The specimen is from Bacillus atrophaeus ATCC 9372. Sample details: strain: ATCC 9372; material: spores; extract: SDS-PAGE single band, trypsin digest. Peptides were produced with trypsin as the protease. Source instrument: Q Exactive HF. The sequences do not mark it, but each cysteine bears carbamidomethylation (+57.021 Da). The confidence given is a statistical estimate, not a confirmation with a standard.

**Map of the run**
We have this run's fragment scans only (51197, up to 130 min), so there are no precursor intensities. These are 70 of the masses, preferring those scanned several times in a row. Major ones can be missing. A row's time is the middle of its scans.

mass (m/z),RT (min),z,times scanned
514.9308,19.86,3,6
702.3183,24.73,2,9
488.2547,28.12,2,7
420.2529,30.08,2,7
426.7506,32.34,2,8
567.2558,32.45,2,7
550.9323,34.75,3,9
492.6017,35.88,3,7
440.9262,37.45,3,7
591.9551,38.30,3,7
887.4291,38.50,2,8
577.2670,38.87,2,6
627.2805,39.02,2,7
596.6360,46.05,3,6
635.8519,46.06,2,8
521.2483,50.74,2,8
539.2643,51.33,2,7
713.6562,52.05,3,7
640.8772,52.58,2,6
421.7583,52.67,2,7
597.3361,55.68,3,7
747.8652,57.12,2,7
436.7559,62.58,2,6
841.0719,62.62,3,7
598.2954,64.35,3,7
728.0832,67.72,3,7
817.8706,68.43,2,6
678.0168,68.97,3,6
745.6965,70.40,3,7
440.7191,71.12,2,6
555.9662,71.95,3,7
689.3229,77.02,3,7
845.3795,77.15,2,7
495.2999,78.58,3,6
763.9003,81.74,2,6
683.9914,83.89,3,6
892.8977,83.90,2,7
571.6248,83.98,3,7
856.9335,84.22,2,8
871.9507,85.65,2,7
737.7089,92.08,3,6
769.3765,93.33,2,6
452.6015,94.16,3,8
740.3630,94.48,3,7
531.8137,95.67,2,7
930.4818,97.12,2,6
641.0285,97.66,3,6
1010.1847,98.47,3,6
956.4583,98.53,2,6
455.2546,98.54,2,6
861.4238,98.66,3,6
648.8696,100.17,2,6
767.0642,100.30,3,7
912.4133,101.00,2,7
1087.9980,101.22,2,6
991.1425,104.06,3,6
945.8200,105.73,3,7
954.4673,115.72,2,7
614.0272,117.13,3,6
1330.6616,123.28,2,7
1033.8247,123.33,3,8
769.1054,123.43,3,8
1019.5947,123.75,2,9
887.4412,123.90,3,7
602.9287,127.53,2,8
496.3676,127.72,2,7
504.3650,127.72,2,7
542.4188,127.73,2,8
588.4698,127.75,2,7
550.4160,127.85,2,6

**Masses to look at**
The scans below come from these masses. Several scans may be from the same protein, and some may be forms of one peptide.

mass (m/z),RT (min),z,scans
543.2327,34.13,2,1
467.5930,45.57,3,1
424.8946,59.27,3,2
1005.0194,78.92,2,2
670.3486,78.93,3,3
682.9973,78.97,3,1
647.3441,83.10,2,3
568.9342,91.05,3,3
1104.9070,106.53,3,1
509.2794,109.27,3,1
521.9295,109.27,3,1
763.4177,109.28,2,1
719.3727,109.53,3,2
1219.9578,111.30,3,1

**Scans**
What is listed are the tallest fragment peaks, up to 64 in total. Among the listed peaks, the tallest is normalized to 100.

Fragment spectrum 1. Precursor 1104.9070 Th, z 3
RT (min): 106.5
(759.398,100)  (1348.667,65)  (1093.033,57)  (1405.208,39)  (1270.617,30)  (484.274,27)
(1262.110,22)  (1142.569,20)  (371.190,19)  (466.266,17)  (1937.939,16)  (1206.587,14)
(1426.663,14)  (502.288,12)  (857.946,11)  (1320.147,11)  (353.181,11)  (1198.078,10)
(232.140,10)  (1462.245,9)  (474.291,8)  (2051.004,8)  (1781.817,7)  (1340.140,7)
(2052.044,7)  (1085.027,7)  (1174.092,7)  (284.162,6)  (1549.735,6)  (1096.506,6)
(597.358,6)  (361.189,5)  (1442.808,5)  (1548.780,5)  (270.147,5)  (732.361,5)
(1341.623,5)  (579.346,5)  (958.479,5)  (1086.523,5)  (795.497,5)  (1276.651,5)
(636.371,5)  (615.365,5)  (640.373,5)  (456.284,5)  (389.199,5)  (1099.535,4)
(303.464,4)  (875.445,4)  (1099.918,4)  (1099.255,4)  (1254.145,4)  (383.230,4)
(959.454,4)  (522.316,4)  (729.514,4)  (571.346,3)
Proposed sequence: TLSSIIGVQQVPEEDTHRYGIIDPLTSEGR picked at isotope +2 (strong, 90%)
From: UTP--glucose-1-phosphate uridylyltransferase (BATR1942_15735, A0ABM5M1Q4)
Ions assigned: y2 232.140, b3-18 284.162, y3 361.189, b4-18 371.190, b4 389.199, a5 474.291, b5-18 484.274, b5 502.288, b6-18 597.358, b6 615.365, y7 759.398, y15^2 857.946, y19^2 1093.033, y20^2 1142.569, y21-17^2 1198.078, y21^2 1206.587, y22-17^2 1262.110, y22^2 1270.617, b23^2 1276.651, y23^2 1320.147, y24-17^2 1340.140, y24^2 1348.667, y25^2 1405.208, y28^2 1548.780

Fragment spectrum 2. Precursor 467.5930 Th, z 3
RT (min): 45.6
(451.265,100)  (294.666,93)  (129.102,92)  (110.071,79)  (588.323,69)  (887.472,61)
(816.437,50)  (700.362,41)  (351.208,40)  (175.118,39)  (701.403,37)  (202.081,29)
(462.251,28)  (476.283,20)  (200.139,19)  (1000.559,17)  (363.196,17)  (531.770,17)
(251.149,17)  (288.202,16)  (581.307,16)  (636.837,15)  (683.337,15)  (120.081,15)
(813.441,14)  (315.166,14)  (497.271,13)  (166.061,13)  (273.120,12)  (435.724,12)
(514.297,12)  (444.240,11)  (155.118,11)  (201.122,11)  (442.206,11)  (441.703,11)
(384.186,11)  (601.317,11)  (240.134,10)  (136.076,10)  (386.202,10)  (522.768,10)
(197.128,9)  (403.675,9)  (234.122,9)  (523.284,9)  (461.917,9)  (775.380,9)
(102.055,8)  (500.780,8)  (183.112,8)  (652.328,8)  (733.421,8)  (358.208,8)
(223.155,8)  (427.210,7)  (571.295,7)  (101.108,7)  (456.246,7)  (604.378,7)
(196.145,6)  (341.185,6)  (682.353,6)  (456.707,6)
Proposed sequence: KASNLADIHYIR (very strong, 99%)
From: UTP--glucose-1-phosphate uridylyltransferase (BATR1942_15735, A0ABM5M1Q4)
Ions assigned: a1 101.108, imm(H) 110.071, imm(Y) 136.076, y1 175.118, b2-17 183.112, b2 200.139, int(SN) 202.081, int(IH-28) 223.155, int(IH) 251.149, int(ASN) 273.120, y2 288.202, y4^2 294.666, int(SNL) 315.166, y5^2 351.208, b4-17 384.186, int(ASNL) 386.202, y7-17^2 435.724, y7^2 444.240, y3 451.265, prec-17^3 461.917, b5-17 497.271, y8^2 500.780, b5 514.297, y4-17 571.295, y4 588.323, y10^2 601.317, y11^2 636.837, b7-18 682.353, b7-17 683.337, b7 700.362, y5 701.403, b8 813.441, y6 816.437, y7 887.472, y8 1000.559

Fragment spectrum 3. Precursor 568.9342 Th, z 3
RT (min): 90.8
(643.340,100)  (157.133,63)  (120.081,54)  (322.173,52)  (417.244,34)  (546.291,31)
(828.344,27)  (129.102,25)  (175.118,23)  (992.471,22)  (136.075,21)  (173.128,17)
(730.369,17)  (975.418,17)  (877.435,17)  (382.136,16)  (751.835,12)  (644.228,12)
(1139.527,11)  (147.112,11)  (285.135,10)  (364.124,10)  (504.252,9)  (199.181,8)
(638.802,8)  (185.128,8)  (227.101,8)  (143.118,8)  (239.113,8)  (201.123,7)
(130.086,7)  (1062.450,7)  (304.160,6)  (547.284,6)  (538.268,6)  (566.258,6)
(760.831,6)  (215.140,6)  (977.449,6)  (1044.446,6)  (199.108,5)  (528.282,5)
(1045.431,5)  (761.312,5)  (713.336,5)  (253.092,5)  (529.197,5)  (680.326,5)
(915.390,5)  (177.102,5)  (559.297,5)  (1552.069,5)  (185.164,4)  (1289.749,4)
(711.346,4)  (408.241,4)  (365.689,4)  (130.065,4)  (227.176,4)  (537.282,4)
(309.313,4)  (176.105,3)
Proposed sequence: AIEDHFDFSPELER (very strong, 99%)
From: UTP--glucose-1-phosphate uridylyltransferase (BATR1942_15735, A0ABM5M1Q4)
Ions assigned: imm(F) 120.081, a2 157.133, y1 175.118, b2 185.128, int(PE-28) 199.108, int(PE) 227.101, int(DH) 253.092, int(HF) 285.135, y2 304.160, y5^2 322.173, int(EDH-18) 364.124, y6^2 365.689, int(EDH) 382.136, y3 417.244, y4-18 528.282, y4 546.291, b5 566.258, y10^2 638.802, y5 643.340, y6 730.369, y12-18^2 751.835, y12^2 760.831, b7 828.344, y7 877.435, b8 975.418, y8 992.471, b9-18 1044.446, b9 1062.450, y9 1139.527

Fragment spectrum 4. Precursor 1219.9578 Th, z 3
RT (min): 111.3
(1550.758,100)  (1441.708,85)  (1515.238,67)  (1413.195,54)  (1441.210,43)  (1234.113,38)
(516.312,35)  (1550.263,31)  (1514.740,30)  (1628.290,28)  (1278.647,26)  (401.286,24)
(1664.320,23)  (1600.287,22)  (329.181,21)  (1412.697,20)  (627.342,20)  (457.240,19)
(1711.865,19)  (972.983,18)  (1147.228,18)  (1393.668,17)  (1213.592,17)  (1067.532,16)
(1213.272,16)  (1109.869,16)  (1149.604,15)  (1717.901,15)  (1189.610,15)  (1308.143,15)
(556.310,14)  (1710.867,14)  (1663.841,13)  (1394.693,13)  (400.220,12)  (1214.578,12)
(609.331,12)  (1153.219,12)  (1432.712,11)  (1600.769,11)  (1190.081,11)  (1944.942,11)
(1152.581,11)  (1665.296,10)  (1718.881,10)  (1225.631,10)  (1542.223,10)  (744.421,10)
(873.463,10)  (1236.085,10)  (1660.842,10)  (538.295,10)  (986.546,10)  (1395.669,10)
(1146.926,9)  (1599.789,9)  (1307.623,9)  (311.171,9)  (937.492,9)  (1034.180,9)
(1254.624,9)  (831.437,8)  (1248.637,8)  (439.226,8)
Proposed sequence: SLQAGVAFGPLFPGRPDSAHQKDEYIEIDDLLR picked at isotope +3 (very strong, 99%)
From: Dipeptidase PepV (BATR1942_12795, A0ABN3ZEQ4)
Ions assigned: b3-18 311.171, b3 329.181, b4 400.220, y3 401.286, b5-18 439.226, b5 457.240, y4 516.312, b6-18 538.295, b6 556.310, b7-18 609.331, b7 627.342, y6 744.421, b9 831.437, y7 873.463, y16^2 972.983, y8 986.546, b21^2 1067.532, y9 1149.604, prec-17^3 1213.272, y21^2 1234.113, y10 1278.647, y22^2 1307.623, y11 1393.668, y24^2 1412.697, y24^2 isotope 1413.195, y25-17^2 1432.712, y25^2 1441.210, y25^2 isotope 1441.708, y26^2 1514.740, y26^2 isotope 1515.238, y27^2 1550.263, y27^2 isotope 1550.758, y28^2 1599.789, y28^2 isotope 1600.287, y29^2 1628.290, y30^2 1663.841, b17 1710.867, b17 isotope 1711.865, y31-18^2 1718.881, y16 1944.942

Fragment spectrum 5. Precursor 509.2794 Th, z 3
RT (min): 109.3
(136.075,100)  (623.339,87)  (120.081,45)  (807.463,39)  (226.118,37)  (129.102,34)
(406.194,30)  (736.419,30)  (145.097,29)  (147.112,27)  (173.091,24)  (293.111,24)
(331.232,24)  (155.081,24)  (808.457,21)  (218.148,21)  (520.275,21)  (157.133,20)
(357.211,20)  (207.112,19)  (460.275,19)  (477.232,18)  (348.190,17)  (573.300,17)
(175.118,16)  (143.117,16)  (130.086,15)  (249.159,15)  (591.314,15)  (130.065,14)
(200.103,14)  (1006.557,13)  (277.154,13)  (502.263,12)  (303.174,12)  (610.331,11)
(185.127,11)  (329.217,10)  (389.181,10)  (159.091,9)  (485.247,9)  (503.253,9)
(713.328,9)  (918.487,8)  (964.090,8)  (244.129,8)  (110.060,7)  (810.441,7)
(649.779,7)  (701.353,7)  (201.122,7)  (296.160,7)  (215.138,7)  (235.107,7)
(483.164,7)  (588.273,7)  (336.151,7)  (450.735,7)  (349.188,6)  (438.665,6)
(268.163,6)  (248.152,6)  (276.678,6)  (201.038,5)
Proposed sequence: ATALYAQAIYELAK (very strong, 99%)
From: Dipeptidase PepV (BATR1942_12795, A0ABN3ZEQ4)
Ions assigned: y1-18 129.102, y1-17 130.086, imm(Y) 136.075, a2 145.097, y1 147.112, b2-18 155.081, int(AL-28) 157.133, b2 173.091, int(AL) 185.127, int(AQ) 200.103, y2-17 201.122, int(YA-28) 207.112, y2 218.148, b3-18 226.118, int(YA) 235.107, b3 244.129, int(LY-28) 249.159, int(LY) 277.154, int(YE) 293.111, a4 329.217, y3 331.232, int(ALY) 348.190, b4 357.211, int(IYE) 406.194, y4 460.275, int(AIYE) 477.232, b5-18 502.263, b5 520.275, b6-18 573.300, b6 591.314, y5 623.339, b7-18 701.353, y6 736.419, y7 807.463, y8-17 918.487, y9 1006.557

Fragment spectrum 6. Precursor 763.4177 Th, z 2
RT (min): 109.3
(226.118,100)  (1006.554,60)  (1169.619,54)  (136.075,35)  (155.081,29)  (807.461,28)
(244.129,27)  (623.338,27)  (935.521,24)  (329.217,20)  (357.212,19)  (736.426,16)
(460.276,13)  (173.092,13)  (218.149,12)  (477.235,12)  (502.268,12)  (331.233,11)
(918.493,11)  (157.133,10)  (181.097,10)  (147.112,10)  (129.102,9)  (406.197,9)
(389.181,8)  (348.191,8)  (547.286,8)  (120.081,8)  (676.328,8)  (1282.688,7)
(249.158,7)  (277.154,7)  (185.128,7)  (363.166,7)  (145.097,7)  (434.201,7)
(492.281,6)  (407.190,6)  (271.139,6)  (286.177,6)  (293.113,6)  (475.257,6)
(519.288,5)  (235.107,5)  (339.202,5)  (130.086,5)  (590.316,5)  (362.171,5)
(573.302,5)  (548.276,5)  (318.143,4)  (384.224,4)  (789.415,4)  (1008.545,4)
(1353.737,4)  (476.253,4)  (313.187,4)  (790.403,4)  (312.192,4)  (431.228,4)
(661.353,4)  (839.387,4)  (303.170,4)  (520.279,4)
Same neutral mass as scan 5, at another charge and at about the same time. Shared peaks include that scan's y1, y2, y3, y4, y5, y6, y7 and y9.
Proposed sequence: ATALYAQAIYELAK (very strong, 99%)
From: Dipeptidase PepV (BATR1942_12795, A0ABN3ZEQ4)
Ions assigned: y1-18 129.102, y1-17 130.086, imm(Y) 136.075, a2 145.097, y1 147.112, b2-18 155.081, int(AL-28) 157.133, b2 173.092, int(AL) 185.128, y2 218.149, b3-18 226.118, int(YA) 235.107, b3 244.129, int(LY-28) 249.158, int(AQA) 271.139, int(LY) 277.154, int(TAL) 286.177, int(YE) 293.113, int(QAI) 313.187, a4 329.217, y3 331.233, b4-18 339.202, int(ALY) 348.191, b4 357.212, int(YAQ) 363.166, int(AQAI) 384.224, int(IYE) 406.197, int(YAQA) 434.201, y4 460.276, int(AIYE) 477.235, a5 492.281, b5-18 502.268, b5 520.279, b6-18 573.302, y5 623.338, y6 736.426, b8 790.403, y7 807.461, y8-17 918.493, y8 935.521, y9 1006.554, y10 1169.619, y11 1282.688, y12 1353.737

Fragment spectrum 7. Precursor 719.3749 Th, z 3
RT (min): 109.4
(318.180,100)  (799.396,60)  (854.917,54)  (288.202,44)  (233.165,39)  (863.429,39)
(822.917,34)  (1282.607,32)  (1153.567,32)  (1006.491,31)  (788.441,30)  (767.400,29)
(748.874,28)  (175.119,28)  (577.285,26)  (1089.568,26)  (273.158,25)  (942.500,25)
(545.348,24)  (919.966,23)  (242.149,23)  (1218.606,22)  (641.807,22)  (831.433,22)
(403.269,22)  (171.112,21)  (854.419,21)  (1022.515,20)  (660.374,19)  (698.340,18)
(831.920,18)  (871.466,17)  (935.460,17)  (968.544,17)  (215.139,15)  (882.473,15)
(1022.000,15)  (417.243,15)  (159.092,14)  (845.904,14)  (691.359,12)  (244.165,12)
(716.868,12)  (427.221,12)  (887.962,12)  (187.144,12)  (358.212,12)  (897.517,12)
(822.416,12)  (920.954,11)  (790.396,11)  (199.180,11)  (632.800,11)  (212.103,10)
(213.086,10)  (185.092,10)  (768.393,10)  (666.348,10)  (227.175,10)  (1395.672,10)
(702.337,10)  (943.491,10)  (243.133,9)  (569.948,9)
Proposed sequence: LGFIQTTLEFAM[Oxidation]QDKELR (very strong, 99%)
From: UTP--glucose-1-phosphate uridylyltransferase (BATR1942_15735, A0ABM5M1Q4)
Ions assigned: b2 171.112, y1 175.119, int(TL-28) 187.144, int(TL) 215.139, int(IQ) 242.149, int(LE) 243.133, y2 288.202, b3 318.180, y3 417.243, y4 545.348, y9^2 577.285, y10-18^2 632.800, y10^2 641.807, b6 660.374, y11-64^2 666.348, y11^2 698.340, y12^2 748.874, y13-64^2 767.400, y13-18^2 790.396, y13^2 799.396, y14-18^2 854.419, y14-17^2 854.917, y14^2 863.429, y7-64 871.466, y15^2 919.966, y7 935.460, y8-64 942.500, y8 1006.491, y17^2 1022.000, y9-64 1089.568, y9 1153.567, y10-64 1218.606, y10 1282.607, y11 1395.672

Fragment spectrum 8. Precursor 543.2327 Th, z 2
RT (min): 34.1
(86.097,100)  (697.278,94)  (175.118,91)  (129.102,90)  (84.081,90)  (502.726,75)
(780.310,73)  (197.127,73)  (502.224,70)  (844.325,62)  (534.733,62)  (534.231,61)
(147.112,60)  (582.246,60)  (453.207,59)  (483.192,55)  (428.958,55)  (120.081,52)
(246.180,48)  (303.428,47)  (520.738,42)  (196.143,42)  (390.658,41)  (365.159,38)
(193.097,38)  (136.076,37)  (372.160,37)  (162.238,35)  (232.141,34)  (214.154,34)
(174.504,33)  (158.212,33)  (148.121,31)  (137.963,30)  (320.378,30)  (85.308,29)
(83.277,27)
Proposed sequence: QLM[Oxidation]DEYDR (very strong, 99%)
From: UTP--glucose-1-phosphate uridylyltransferase (BATR1942_15735, A0ABM5M1Q4)
Ions assigned: imm(L/I) 86.097, imm(Y) 136.076, y1 175.118, a2 214.154, b3-17 372.160, y3 453.207, prec-18^2 534.231, prec-18^2 isotope 534.733, y4 582.246, y5 697.278, y6-64 780.310, y6 844.325

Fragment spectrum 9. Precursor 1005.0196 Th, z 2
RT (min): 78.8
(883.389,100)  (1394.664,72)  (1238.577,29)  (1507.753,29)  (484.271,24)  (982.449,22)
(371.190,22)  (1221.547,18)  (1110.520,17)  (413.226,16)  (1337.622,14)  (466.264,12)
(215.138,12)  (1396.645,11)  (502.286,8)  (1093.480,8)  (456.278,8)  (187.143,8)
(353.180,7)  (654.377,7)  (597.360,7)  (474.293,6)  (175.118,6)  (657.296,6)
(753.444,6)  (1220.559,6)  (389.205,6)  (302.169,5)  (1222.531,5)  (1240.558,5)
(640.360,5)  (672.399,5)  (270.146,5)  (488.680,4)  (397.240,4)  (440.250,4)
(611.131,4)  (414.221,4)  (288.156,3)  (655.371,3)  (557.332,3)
Proposed sequence: TLSSIIGVQQVPEEDTHR (very strong, 99%)
From: UTP--glucose-1-phosphate uridylyltransferase (BATR1942_15735, A0ABM5M1Q4)
Ions assigned: y1 175.118, a2 187.143, b2 215.138, int(LSS-18) 270.146, int(LSS) 288.156, b3 302.169, b4-18 371.190, b4 389.205, y3 413.226, a5 474.293, b5-18 484.271, b5 502.286, b6-18 597.360, b7-18 654.377, y5 657.296, b7 672.399, b8-18 753.444, y7 883.389, y8 982.449, y9-17 1093.480, y9 1110.520, y10-18 1220.559, y10-17 1221.547, y10 1238.577, y11 1337.622, y12 1394.664, y13 1507.753

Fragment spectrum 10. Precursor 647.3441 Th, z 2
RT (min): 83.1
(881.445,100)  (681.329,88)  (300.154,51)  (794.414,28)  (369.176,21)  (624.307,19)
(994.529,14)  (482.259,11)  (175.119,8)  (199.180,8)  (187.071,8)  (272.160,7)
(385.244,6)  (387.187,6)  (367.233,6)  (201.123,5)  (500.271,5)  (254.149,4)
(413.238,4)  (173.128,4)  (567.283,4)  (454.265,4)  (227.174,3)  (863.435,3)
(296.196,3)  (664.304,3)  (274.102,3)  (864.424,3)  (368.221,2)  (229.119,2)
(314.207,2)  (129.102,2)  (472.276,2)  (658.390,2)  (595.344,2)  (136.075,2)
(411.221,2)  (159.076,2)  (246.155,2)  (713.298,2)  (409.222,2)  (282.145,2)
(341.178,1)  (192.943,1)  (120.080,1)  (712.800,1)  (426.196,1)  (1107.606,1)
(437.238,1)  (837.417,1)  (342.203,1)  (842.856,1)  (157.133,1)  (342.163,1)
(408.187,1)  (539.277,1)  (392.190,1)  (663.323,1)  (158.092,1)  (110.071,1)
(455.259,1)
Proposed sequence: ADLISIGGGTYAR (very strong, 99%)
From: Dipeptidase PepV (BATR1942_12795, A0ABN3ZEQ4)
Ions assigned: imm(Y) 136.075, y1-17 158.092, a2 159.076, int(IS-28) 173.128, y1 175.119, b2 187.071, int(LI-28) 199.180, int(IS) 201.123, int(LI) 227.174, int(DL) 229.119, y2 246.155, a3 272.160, b3-18 282.145, int(LIS-18) 296.196, b3 300.154, int(LIS) 314.207, int(DLI) 342.203, a4 385.244, y3-17 392.190, y3 409.222, b4 413.238, a5 472.276, b5-18 482.259, b5 500.271, y5 567.283, b6-18 595.344, y6 624.307, y7-18 663.323, y7-17 664.304, y7 681.329, y8 794.414, y9-18 863.435, y9-17 864.424, y9 881.445, y10 994.529, y11 1107.606

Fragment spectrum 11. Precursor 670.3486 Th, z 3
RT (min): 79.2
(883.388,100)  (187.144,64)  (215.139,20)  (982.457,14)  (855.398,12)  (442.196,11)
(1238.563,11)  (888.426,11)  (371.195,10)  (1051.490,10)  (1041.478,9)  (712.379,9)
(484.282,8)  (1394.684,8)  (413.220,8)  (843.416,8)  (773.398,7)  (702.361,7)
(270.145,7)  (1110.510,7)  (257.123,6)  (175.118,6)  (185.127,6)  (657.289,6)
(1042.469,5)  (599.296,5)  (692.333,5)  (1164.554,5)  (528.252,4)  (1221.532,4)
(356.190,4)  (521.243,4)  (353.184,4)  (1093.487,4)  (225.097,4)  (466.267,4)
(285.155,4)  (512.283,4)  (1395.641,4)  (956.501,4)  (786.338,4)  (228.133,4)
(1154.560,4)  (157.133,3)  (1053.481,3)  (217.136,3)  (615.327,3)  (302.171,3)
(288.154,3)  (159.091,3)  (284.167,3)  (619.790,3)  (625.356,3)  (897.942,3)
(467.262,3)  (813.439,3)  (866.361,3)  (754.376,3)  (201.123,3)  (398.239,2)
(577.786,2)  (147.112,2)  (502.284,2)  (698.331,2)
The same neutral mass as scan 9, in a different charge state and at about the same time. Shared peaks include scan 9's y1, y3, y5, y7, y8, y9, y10 and y12.
Proposed sequence: TLSSIIGVQQVPEEDTHR (very strong, 99%)
From: UTP--glucose-1-phosphate uridylyltransferase (BATR1942_15735, A0ABM5M1Q4)
Ions assigned: y1 175.118, a2 187.144, int(LS) 201.123, b2 215.139, int(VQ) 228.133, int(QQ) 257.123, int(LSS-18) 270.145, int(GVQ) 285.155, int(LSS) 288.154, b3 302.171, int(VQQ) 356.190, b4-18 371.195, int(IGVQ) 398.239, y3 413.220, y7^2 442.196, b5-18 484.282, b5 502.284, y4 528.252, y10^2 619.790, y5 657.289, y13^2 754.376, y6 786.338, y7-17 866.361, y7 883.388, y16^2 897.942, y8 982.457, y9-17 1093.487, y9 1110.510, y10-17 1221.532, y10 1238.563, y12 1394.684
Probably co-isolated: MGKGPQIMLYDASMISHK (3+), giving y1 147.112, b6 599.296, y5 615.327, y6 702.361, b7 712.379, y7 773.398, b8 843.416, y8 888.426, b9 956.501, y9 1051.490

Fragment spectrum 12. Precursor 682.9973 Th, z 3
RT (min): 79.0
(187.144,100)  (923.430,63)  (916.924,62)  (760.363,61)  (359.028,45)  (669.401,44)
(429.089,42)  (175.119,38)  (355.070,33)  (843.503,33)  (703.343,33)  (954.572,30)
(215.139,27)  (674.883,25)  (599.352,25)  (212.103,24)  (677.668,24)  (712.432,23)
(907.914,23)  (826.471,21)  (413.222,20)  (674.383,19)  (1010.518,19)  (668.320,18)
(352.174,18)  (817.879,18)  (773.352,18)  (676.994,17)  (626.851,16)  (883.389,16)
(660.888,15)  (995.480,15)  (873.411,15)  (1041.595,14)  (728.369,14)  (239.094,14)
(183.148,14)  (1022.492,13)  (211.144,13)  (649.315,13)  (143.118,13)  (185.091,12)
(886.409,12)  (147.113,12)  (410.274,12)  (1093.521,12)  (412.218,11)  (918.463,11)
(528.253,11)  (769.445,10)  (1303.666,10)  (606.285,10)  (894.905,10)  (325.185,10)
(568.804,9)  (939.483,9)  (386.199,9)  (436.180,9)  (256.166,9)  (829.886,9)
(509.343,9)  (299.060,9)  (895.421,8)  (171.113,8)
Proposed sequence: TLSSIIGVQQVPEEDTHR plus a calcium ion in place of two protons (+37.947 Da), site not determined (weak, 40%); alternatively another sequence or form (weak, 60%)
From: UTP--glucose-1-phosphate uridylyltransferase (BATR1942_15735, A0ABM5M1Q4), if the peptide is right
Ions assigned: y1 175.119, a2 187.144, b2 215.139, int(QVP) 325.185, y3 413.222, y4 528.253, y17^3 649.315, prec-18^3 676.994, y13^2 773.352, y14^2 829.886, y15^2 873.411, y16-18^2 907.914, y16^2 916.924

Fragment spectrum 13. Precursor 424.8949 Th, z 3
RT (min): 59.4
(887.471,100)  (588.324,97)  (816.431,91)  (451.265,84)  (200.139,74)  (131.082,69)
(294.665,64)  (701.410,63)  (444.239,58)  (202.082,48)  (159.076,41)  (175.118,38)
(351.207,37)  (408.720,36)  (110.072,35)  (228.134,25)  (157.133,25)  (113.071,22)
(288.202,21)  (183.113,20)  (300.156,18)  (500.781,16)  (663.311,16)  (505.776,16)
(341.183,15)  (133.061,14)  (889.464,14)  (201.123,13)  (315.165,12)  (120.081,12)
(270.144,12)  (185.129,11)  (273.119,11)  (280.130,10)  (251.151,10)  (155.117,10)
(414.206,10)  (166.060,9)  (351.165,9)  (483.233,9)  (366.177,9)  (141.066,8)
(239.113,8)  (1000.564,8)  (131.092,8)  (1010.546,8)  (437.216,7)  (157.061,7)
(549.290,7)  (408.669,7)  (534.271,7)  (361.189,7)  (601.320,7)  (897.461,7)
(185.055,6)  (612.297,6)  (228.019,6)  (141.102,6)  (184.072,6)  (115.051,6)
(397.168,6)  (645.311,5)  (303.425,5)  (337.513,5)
Against scan 2, this peptide measures about 128.09 Da lighter. The peaks in common include that scan's y5, y5^2, y6, y7, y7^2, y8, y8^2 and y10^2.
Proposed sequence: ASNLADIHYIR (very strong, 99%)
From: UTP--glucose-1-phosphate uridylyltransferase (BATR1942_15735, A0ABM5M1Q4)
Ions assigned: imm(H) 110.072, a2 131.082, b2-18 141.066, int(LA-28) 157.133, b2 159.076, y1 175.118, int(SN-18) 184.072, int(LA) 185.129, int(NL-28) 200.139, int(SN) 202.082, int(NL) 228.134, int(IH) 251.151, b3 273.119, y2 288.202, y4^2 294.665, int(LAD) 300.156, int(SNL) 315.165, y5^2 351.207, int(DIH) 366.177, y6^2 408.720, int(ADIH) 437.216, y7^2 444.239, y3 451.265, y8^2 500.781, y9-17^2 549.290, y4 588.324, y10^2 601.320, y5 701.410, y6 816.431, y7 887.471, y8 1000.564

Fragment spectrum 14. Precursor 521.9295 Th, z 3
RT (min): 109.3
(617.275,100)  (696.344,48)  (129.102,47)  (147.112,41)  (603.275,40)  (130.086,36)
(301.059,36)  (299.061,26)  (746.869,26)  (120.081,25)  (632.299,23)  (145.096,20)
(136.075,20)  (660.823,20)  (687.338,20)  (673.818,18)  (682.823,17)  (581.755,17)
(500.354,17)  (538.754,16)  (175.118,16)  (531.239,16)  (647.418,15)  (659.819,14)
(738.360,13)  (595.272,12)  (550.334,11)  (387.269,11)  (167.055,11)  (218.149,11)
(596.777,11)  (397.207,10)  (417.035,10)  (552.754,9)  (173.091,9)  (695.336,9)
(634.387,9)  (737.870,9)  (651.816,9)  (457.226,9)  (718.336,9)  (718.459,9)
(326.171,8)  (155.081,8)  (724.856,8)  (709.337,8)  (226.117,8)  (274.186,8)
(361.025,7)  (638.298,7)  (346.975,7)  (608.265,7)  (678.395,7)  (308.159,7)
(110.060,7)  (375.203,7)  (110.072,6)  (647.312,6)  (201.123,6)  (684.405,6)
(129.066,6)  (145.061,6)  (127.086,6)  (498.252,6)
Proposed sequence: ATALYAQAIYELAK, carrying a calcium ion in place of two protons (+37.947 Da) at an undetermined site (weak, 40%); alternatively another sequence or form (weak, 60%)
From: Dipeptidase PepV (BATR1942_12795, A0ABN3ZEQ4), if the peptide is right
Ions assigned: y1-18 129.102, y1-17 130.086, imm(Y) 136.075, a2 145.096, y1 147.112, b2-18 155.081, b2 173.091, y2-17 201.123, y2 218.149, b3-18 226.117, y11-18^2 651.816, y11^2 660.823, y12-18^2 687.338, y12^2 696.344, y13-18^2 737.870, y13-17^2 738.360, y13^2 746.869

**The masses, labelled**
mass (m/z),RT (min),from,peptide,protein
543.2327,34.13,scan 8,QLM[Oxidation]DEYDR,UTP--glucose-1-phosphate uridylyltransferase (A0ABM5M1Q4)
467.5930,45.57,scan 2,KASNLADIHYIR,UTP--glucose-1-phosphate uridylyltransferase (A0ABM5M1Q4)
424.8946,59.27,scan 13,ASNLADIHYIR,UTP--glucose-1-phosphate uridylyltransferase (A0ABM5M1Q4)
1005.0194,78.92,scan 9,TLSSIIGVQQVPEEDTHR,UTP--glucose-1-phosphate uridylyltransferase (A0ABM5M1Q4)
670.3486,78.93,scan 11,TLSSIIGVQQVPEEDTHR,UTP--glucose-1-phosphate uridylyltransferase (A0ABM5M1Q4)
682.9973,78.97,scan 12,"TLSSIIGVQQVPEEDTHR plus a calcium ion in place of two protons (+37.947 Da), site not determined (only a guess)","UTP--glucose-1-phosphate uridylyltransferase (A0ABM5M1Q4), if the peptide is right"
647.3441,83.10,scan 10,ADLISIGGGTYAR,Dipeptidase PepV (A0ABN3ZEQ4)
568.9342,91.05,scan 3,AIEDHFDFSPELER,UTP--glucose-1-phosphate uridylyltransferase (A0ABM5M1Q4)
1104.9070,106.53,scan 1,TLSSIIGVQQVPEEDTHRYGIIDPLTSEGR picked at isotope +2,UTP--glucose-1-phosphate uridylyltransferase (A0ABM5M1Q4)
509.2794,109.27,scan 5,ATALYAQAIYELAK,Dipeptidase PepV (A0ABN3ZEQ4)
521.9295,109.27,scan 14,"ATALYAQAIYELAK plus a calcium ion in place of two protons (+37.947 Da), site not determined (only a guess)","Dipeptidase PepV (A0ABN3ZEQ4), if the peptide is right"
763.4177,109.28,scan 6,ATALYAQAIYELAK,Dipeptidase PepV (A0ABN3ZEQ4)
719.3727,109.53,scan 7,LGFIQTTLEFAM[Oxidation]QDKELR,UTP--glucose-1-phosphate uridylyltransferase (A0ABM5M1Q4)
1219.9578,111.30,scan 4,SLQAGVAFGPLFPGRPDSAHQKDEYIEIDDLLR picked at isotope +3,Dipeptidase PepV (A0ABN3ZEQ4)

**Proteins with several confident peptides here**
- Scans 1, 2, 3, 7, 8, 9, 11 and 13: 7 peptides of UTP--glucose-1-phosphate uridylyltransferase (BATR1942_15735, A0ABM5M1Q4). These scans cover residues 63-76, 92-103, 144-181 and 259-276 of its 292 residues. Scan 12 may belong here too.
- Scans 4, 5, 6 and 10: 3 peptides of Dipeptidase PepV (BATR1942_12795, A0ABN3ZEQ4). These scans cover residues 404-463 of its 463 residues. Scan 14 may belong here too.